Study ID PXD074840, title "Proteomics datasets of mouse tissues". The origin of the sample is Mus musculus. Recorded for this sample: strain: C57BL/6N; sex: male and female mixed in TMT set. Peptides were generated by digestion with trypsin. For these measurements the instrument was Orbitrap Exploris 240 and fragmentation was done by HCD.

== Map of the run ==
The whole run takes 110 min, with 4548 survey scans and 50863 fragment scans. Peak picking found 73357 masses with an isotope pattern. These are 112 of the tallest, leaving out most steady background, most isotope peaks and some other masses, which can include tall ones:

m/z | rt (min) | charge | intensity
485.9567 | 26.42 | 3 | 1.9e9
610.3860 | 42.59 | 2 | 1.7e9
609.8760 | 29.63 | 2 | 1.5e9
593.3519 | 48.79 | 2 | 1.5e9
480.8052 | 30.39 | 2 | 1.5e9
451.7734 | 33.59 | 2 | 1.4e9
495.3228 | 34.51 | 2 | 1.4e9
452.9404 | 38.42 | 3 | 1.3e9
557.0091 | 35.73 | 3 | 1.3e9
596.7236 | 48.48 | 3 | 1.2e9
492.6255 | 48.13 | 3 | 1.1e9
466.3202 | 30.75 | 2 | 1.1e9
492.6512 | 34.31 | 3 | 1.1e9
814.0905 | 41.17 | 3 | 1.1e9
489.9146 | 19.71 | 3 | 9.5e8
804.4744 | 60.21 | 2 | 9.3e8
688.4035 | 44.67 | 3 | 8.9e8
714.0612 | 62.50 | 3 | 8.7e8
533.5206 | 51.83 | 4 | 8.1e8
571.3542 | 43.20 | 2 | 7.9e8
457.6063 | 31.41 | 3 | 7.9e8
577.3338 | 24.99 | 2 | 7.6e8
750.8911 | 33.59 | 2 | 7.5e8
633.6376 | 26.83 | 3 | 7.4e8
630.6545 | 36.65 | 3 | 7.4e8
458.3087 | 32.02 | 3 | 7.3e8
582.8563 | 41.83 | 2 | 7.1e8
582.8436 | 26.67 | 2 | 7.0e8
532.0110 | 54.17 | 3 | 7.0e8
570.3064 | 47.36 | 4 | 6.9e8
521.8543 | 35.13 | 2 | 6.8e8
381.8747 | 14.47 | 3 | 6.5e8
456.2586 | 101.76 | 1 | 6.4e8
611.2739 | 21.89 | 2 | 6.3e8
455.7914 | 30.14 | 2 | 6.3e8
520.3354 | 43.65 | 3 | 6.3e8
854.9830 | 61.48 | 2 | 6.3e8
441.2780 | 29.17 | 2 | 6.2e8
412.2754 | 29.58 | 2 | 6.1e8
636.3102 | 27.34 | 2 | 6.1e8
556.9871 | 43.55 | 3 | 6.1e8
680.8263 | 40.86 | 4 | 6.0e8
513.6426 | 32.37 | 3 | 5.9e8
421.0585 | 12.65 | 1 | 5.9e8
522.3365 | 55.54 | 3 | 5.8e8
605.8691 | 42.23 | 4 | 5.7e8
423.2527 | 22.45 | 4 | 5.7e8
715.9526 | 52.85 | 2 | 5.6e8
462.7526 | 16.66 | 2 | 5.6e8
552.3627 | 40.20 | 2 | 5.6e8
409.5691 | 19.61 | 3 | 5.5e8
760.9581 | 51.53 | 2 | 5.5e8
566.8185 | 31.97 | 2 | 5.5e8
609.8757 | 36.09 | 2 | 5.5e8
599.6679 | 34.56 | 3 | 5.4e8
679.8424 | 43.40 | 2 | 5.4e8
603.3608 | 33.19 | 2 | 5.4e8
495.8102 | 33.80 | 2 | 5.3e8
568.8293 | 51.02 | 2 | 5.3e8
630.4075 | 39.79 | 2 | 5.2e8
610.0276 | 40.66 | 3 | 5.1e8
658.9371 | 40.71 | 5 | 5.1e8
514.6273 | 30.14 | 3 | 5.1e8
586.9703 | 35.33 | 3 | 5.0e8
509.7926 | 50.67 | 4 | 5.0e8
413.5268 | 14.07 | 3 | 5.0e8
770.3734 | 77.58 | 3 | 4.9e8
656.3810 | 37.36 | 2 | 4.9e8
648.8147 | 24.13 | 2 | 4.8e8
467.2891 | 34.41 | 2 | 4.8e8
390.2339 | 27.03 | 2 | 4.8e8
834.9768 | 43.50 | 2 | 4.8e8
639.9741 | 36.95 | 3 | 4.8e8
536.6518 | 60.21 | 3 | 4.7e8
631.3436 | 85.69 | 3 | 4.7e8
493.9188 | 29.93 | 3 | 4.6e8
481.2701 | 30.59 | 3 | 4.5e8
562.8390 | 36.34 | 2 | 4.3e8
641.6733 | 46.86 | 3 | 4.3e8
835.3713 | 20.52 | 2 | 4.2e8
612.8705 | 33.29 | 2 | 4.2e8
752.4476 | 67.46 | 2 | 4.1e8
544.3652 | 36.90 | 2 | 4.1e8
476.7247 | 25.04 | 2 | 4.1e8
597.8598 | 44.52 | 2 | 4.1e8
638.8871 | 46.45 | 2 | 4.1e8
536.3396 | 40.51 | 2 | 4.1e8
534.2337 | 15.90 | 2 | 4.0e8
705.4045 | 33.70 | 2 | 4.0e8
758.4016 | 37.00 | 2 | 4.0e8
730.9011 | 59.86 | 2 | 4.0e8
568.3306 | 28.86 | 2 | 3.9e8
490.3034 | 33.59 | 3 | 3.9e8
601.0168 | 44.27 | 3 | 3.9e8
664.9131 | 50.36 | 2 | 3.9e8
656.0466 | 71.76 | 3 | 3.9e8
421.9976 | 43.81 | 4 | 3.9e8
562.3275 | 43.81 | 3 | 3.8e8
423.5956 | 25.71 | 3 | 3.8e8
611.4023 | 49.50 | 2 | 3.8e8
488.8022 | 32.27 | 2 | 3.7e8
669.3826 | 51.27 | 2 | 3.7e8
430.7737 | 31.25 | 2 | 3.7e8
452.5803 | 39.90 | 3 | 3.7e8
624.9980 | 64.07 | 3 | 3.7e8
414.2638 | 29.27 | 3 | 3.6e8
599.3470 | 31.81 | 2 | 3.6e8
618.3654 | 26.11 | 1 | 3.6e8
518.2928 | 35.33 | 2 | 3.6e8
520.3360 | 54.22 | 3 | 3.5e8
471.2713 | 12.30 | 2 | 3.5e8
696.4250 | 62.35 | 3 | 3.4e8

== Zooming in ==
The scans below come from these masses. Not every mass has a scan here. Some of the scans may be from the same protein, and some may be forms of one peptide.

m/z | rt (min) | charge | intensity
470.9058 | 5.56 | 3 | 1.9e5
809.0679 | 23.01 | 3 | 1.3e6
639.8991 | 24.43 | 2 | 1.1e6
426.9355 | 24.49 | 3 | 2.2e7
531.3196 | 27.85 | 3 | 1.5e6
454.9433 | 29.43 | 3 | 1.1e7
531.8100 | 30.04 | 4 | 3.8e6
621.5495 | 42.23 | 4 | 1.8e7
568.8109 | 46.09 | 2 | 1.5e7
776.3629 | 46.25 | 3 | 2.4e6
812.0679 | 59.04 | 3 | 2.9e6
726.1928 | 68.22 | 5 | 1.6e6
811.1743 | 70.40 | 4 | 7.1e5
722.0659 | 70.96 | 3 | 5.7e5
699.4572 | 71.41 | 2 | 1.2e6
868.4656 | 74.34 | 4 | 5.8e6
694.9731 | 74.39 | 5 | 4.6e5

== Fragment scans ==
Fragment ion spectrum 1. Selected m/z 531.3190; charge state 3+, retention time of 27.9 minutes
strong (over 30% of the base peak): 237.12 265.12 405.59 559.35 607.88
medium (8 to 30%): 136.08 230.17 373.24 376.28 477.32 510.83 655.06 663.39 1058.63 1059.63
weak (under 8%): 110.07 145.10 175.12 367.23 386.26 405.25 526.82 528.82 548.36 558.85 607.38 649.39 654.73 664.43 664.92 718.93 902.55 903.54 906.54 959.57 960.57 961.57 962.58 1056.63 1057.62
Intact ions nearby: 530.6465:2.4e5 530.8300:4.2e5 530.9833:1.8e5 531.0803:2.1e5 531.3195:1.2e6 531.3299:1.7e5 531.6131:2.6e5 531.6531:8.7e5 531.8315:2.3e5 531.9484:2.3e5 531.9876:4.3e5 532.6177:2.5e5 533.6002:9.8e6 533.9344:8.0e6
Sequence: (tmt)-NMPK(tmt)ASEK(tmt)
Reliability: 0.70
What each peak is:
  230.17 tag ion
  373.24 y6 3+
  376.28 y1
  510.83 y5 2+
  559.35 y6 2+
  663.39 y4

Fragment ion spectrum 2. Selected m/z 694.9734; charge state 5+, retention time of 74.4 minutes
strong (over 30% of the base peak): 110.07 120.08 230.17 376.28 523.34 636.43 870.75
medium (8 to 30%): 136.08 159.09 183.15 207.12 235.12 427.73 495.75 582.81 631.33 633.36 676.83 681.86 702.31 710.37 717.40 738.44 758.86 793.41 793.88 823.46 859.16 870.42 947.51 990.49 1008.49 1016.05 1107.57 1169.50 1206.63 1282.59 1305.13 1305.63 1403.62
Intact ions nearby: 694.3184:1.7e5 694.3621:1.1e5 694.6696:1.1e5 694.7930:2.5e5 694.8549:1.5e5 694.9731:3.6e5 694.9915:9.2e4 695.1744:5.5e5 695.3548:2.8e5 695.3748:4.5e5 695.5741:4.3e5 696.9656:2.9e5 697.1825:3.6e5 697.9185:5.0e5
Sequence: (tmt)-WYDVQSVVPHPGSRPDSLEDDLILFK(tmt)
Reliability: 0.90
What each peak is:
  110.07 immonium H
  120.08 immonium F
  136.08 immonium Y
  159.09 immonium W
  207.12 internal PH-CO
  230.17 tag ion
  235.12 internal PH
  376.28 y1
  523.34 y2
  636.43 y3
  793.41 b4
  870.42 b21 3+
  870.75 b21 3+ M+1
  990.49 b6-H2O
  1008.49 b6
  1016.05 y16 2+
  1107.57 b7
  1206.63 b8
  1305.13 b21 2+
  1305.63 b21 2+ M+1

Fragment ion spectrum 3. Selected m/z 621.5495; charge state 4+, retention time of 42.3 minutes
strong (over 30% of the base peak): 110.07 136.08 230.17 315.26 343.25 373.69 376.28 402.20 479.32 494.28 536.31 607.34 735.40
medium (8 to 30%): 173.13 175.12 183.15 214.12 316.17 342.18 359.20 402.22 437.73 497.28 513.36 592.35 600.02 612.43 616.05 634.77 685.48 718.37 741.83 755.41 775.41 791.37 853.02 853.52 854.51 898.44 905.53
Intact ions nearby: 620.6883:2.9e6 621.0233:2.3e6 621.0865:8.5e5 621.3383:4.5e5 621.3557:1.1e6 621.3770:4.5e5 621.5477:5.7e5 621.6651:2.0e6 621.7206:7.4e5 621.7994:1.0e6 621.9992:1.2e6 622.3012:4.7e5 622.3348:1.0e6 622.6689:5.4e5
Sequence: (tmt)-TYHDGVVTINMMC(cam)AESNRR
Reliability: 0.90
What each peak is:
  110.07 immonium H
  136.08 immonium Y
  175.12 y1
  230.17 tag ion
  316.17 b3 2+
  373.69 b4 2+
  402.20 b5 2+
  494.28 b2
  634.77 y10 2+
  741.83 y12 2+
  791.37 y13 2+

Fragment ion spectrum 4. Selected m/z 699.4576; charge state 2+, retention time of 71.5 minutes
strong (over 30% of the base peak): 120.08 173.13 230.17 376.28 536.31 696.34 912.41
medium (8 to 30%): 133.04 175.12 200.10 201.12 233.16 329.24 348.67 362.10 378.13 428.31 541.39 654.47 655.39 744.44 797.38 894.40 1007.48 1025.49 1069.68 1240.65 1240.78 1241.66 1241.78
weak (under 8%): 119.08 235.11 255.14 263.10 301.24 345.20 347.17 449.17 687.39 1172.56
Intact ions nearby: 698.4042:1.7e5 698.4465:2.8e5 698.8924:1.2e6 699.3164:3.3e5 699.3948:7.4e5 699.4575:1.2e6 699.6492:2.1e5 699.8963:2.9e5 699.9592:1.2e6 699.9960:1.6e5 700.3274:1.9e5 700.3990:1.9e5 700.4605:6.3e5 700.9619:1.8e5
Sequence: (tmt)-VVLIPYVLPR
Reliability: 0.90
What each peak is:
  175.12 y1
  230.17 tag ion
  255.14 y2-NH3
  301.24 a1
  329.24 b1
  428.31 b2
  541.39 b3
  654.47 b4
  744.44 y6
  1069.68 y9

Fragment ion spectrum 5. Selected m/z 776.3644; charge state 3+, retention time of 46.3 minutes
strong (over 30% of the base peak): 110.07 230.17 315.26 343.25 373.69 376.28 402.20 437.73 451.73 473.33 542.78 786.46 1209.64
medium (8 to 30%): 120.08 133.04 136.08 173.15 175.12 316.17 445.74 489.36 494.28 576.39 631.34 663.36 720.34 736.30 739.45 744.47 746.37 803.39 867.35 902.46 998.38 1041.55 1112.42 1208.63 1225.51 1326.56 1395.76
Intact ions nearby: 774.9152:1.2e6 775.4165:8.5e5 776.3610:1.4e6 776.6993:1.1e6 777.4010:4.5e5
Compared with scan 3, the neutral mass is about 156.10 Da lighter. The peaks in common include that scan's b2, b3 2+, b4 2+, b5 2+ and y1.
Sequence: (tmt)-TYHDGVVTINMMC(cam)AESNR
Reliability: 0.99
What each peak is:
  110.07 immonium H
  133.04 immonium C(cam)
  136.08 immonium Y
  175.12 y1
  230.17 tag ion
  316.17 b3 2+
  373.69 b4 2+
  402.20 b5 2+
  451.73 b6 2+
  494.28 b2
  542.78 b8-H2O 2+
  631.34 b3
  736.30 y6
  746.37 b4
  803.39 b5
  867.35 y7
  902.46 b6
  998.38 y8
  1112.42 y9
  1225.51 y10
  1326.56 y11

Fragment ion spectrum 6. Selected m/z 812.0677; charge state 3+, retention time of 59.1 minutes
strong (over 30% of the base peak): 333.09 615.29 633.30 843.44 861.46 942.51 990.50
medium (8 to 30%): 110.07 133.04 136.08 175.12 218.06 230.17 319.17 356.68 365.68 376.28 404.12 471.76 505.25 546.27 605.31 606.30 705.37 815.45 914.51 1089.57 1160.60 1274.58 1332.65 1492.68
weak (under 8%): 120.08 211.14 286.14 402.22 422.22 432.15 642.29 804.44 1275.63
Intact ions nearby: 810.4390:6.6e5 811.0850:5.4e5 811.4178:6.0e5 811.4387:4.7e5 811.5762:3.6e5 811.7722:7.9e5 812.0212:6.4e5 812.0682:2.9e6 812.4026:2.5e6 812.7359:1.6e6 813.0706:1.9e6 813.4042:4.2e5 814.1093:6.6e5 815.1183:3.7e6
Sequence: (tmt)-GDSGSPLVC(cam)GDAVEGVVTWGSR
Reliability: 0.99
What each peak is:
  133.04 immonium C(cam)
  175.12 y1
  211.14 internal PL
  218.06 internal C(cam)G
  230.17 tag ion
  286.14 internal DAV
  319.17 y3
  333.09 internal C(cam)GD
  402.22 b2
  404.12 internal C(cam)GDA
  422.22 y8-H2O 2+
  432.15 internal VC(cam)GD
  505.25 y4
  546.27 b4
  605.31 a5
  606.30 y5
  615.29 b5-H2O
  633.30 b5
  642.29 internal PLVC(cam)GD
  705.37 y6
  804.44 y7
  815.45 a7
  843.44 b7
  861.46 y8
  914.51 a8
  942.51 b8
  990.50 y9
  1089.57 y10
  1160.60 y11
  1274.58 b11
  1275.63 y12
  1332.65 y13
  1492.68 y14

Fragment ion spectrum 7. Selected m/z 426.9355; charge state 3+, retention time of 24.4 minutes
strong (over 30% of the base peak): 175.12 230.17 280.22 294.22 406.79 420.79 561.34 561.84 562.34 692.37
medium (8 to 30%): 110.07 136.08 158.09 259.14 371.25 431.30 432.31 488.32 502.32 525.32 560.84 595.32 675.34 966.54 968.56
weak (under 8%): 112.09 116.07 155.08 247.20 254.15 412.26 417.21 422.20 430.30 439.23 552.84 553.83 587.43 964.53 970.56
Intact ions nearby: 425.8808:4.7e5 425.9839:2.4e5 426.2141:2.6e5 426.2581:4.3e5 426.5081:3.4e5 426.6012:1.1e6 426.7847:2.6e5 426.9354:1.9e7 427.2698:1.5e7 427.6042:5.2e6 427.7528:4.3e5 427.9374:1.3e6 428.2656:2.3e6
Sequence: (tmt)-K(tmt)PGVYTR
Reliability: 0.99
What each peak is:
  112.09 immonium R-NH3
  136.08 immonium Y
  158.09 y1-NH3
  175.12 y1
  230.17 tag ion
  254.15 internal PGV
  259.14 y2-NH3
  294.22 b1 2+
  371.25 b3 2+
  417.21 internal PGVY
  420.79 b4 2+
  422.20 y3-NH3
  439.23 y3
  502.32 b5 2+
  552.84 b6 2+
  587.43 b1
  595.32 y5
  675.34 y6-NH3
  692.37 y6

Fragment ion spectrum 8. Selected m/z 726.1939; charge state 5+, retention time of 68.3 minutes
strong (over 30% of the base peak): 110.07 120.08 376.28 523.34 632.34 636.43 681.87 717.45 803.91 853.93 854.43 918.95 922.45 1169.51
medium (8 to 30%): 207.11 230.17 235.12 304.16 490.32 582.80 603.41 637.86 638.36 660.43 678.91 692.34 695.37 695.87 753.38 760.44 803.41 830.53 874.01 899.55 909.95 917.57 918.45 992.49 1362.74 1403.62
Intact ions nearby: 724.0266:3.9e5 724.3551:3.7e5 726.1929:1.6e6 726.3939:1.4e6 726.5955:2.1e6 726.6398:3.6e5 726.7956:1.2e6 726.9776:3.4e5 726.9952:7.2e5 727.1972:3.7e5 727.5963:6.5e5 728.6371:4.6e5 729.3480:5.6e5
Compared with scan 2, the neutral mass is about 156.10 Da heavier. Recurring here: scan 2's y1, y2 and y3. Shifted by that mass, divided by the ion's charge: that scan's b8 to 1362.74 (b9 here), b21 3+ to 922.45 (b22 3+ here).
Sequence: (tmt)-RWYDVQSVVPHPGSRPDSLEDDLILFK(tmt)
Reliability: 0.90
What each peak is:
  110.07 immonium H
  120.08 immonium F
  230.17 tag ion
  376.28 y1
  523.34 y2
  582.80 b7 2+
  632.34 b8 2+
  636.43 y3
  681.87 b9 2+
  922.45 b22 3+
  1362.74 b9

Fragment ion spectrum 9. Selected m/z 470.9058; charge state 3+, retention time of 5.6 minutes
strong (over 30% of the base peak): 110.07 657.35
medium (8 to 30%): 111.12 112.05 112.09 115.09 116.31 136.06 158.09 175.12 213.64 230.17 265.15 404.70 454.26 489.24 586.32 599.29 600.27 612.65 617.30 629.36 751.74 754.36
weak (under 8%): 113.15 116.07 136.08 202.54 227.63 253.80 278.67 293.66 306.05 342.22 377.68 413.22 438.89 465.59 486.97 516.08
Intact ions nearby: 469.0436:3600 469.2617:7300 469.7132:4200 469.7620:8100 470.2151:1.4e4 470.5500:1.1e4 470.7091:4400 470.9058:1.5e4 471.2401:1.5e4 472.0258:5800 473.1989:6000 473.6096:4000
Sequence: (tmt)-GNQGAHQEQGR
Reliability: 0.99
What each peak is:
  110.07 immonium H
  112.09 immonium R-NH3
  158.09 y1-NH3
  175.12 y1
  230.17 tag ion
  377.68 y6 2+
  489.24 y4
  586.32 b4
  599.29 y5-H2O
  600.27 y5-NH3
  617.30 y5
  629.36 a5
  657.35 b5
  754.36 y6

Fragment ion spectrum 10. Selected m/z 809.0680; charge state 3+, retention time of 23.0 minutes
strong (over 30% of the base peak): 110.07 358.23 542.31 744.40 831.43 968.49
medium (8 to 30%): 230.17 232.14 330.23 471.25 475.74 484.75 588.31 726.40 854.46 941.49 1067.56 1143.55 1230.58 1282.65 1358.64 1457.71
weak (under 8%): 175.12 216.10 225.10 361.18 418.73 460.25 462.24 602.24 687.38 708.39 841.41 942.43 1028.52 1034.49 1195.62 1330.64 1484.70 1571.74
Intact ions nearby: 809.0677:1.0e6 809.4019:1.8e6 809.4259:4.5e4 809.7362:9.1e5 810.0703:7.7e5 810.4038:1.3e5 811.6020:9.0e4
Sequence: (tmt)-QPSPSQSSDSQVHSGVQVEGR
Reliability: 0.99
What each peak is:
  110.07 immonium H
  175.12 y1
  216.10 internal SQ
  225.10 internal HS
  230.17 tag ion
  232.14 y2
  330.23 a1
  358.23 b1
  361.18 y3
  460.25 y4
  475.74 y9-H2O 2+
  484.75 y9 2+
  542.31 b3
  588.31 y5
  602.24 internal PSQSSD
  687.38 y6
  708.39 b5-H2O
  726.40 b5
  744.40 y7
  831.43 y8
  841.41 b14 2+
  854.46 b6
  941.49 b7
  968.49 y9
  1028.52 b8
  1034.49 y20 2+
  1067.56 y10
  1143.55 b9
  1195.62 y11
  1230.58 b10
  1282.65 y12
  1330.64 a11
  1358.64 b11
  1457.71 b12
  1484.70 y14
  1571.74 y15

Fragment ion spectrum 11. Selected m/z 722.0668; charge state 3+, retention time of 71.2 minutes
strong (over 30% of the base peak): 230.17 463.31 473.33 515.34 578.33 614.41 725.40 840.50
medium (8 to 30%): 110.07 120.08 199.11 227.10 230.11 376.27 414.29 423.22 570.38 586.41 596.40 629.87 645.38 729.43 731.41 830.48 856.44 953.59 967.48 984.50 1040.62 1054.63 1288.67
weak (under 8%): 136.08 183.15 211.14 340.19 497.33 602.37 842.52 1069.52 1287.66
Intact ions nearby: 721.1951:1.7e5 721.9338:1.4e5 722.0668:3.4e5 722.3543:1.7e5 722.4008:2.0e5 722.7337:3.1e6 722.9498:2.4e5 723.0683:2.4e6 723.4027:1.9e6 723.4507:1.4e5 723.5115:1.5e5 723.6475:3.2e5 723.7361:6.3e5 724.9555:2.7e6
Sequence: unknown

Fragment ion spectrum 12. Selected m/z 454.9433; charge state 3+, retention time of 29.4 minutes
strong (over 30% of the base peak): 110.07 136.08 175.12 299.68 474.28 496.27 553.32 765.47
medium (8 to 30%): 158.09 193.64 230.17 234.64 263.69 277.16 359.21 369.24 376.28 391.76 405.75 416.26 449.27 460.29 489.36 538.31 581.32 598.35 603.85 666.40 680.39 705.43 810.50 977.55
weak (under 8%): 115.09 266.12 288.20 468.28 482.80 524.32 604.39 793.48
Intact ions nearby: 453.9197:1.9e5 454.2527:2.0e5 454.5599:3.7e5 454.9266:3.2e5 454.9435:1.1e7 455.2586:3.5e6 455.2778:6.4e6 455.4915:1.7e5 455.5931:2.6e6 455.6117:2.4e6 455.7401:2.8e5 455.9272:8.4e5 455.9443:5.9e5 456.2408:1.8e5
Sequence: (tmt)-RPDVLHQLR
Reliability: 0.99
What each peak is:
  110.07 immonium H
  158.09 y1-NH3
  175.12 y1
  193.64 b1 2+
  230.17 tag ion
  266.12 internal HQ
  277.16 y4 2+
  288.20 y2
  299.68 b3 2+
  405.75 b5 2+
  416.26 y3
  449.27 prec-NH3 3+
  474.28 b6 2+
  538.31 b7 2+
  553.32 y4
  581.32 b3-NH3
  598.35 b3
  666.40 y5
  680.39 b4-NH3
  765.47 y6
  793.48 b5-NH3
  810.50 b5
  977.55 y8

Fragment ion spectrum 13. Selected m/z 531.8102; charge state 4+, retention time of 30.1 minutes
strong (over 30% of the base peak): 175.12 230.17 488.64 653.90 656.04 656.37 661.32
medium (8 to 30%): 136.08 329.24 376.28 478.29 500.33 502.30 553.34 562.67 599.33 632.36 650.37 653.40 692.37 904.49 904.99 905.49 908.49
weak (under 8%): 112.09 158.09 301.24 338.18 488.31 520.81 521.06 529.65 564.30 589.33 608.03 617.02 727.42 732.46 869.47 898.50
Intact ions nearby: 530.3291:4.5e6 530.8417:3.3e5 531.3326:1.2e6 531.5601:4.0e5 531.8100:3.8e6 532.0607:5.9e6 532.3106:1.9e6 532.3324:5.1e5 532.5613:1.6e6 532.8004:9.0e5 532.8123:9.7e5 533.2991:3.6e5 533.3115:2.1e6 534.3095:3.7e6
Sequence: (tmt)-VC(cam)GN(deam)GK(tmt)K(tmt)PGVYTR
Reliability: 0.98
What each peak is:
  112.09 immonium R-NH3
  136.08 immonium Y
  158.09 y1-NH3
  175.12 y1
  230.17 tag ion
  301.24 a1
  329.24 b1
  478.29 b7 3+
  488.64 y9 3+
  529.65 b9 3+
  562.67 b10 3+
  599.33 y12 3+
  617.02 b11 3+
  661.32 b4
  692.37 y6
  732.46 y9 2+
  898.50 y12 2+

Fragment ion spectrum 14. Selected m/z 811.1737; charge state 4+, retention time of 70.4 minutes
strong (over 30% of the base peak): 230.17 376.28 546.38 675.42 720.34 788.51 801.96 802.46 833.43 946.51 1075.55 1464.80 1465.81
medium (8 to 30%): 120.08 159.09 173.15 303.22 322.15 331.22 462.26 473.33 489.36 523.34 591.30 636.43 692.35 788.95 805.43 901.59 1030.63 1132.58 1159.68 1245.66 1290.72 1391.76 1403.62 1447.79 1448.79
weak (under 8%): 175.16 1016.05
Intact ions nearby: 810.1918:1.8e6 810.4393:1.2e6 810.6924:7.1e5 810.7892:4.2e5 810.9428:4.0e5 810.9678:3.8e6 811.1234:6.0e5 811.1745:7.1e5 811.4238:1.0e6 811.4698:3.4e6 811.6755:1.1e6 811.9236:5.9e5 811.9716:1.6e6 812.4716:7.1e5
Relative to scan 2, the neutral mass is about 229.16 Da lighter. The peaks in common include scan 2's y1, y2, y3 and y16 2+.
Sequence: WYDVQSVVPHPGSRPDSLEDDLILFK(tmt)
Reliability: 0.60
What each peak is:
  120.08 immonium F
  159.09 immonium W
  230.17 tag ion
  322.15 a2
  376.28 y1
  523.34 y2
  636.43 y3
  1016.05 y16 2+

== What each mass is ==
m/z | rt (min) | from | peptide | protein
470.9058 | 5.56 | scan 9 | (tmt)-GNQGAHQEQGR | a variant or close relative of Flg
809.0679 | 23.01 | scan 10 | (tmt)-QPSPSQSSDSQVHSGVQVEGR | a variant or close relative of Flg
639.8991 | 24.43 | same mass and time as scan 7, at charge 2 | (tmt)-K(tmt)PGVYTR | Cfd (or a close relative)
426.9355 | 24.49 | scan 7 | (tmt)-K(tmt)PGVYTR | Cfd (or a close relative)
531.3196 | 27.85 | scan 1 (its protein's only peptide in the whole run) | (tmt)-NMPK(tmt)ASEK(tmt) (uncertain) | Cabin1, if the peptide is right (rests on one peptide)
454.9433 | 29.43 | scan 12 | (tmt)-RPDVLHQLR | Cfd
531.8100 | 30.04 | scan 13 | (tmt)-VC(cam)GN(deam)GK(tmt)K(tmt)PGVYTR | Cfd
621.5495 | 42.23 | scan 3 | (tmt)-TYHDGVVTINMMC(cam)AESNRR | Cfd
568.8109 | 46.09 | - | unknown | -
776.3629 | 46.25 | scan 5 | (tmt)-TYHDGVVTINMMC(cam)AESNR | Cfd
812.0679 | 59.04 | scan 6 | (tmt)-GDSGSPLVC(cam)GDAVEGVVTWGSR | Cfd
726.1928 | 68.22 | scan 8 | (tmt)-RWYDVQSVVPHPGSRPDSLEDDLILFK(tmt) | Cfd
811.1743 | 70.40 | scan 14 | WYDVQSVVPHPGSRPDSLEDDLILFK(tmt) (uncertain) | Cfd, if the peptide is right
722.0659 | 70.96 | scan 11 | unknown | -
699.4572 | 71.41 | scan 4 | (tmt)-VVLIPYVLPR | Aacs
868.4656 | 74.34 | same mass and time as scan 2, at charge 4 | (tmt)-WYDVQSVVPHPGSRPDSLEDDLILFK(tmt) | Cfd
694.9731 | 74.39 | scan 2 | (tmt)-WYDVQSVVPHPGSRPDSLEDDLILFK(tmt) | Cfd

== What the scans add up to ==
- Scans 2, 3, 5, 6, 7, 8, 12 and 13: 8 peptides of Complement factor D (Cfd, P03953). These scans cover residues 94-120, 163-171, 184-202 and 207-241 of its 259 residues. 1 of the peptides could also come from a close relative. Scan 14 may belong here too.
- Scans 9 and 10: 2 peptides of Filaggrin (Flg, P11088) or of its close relatives.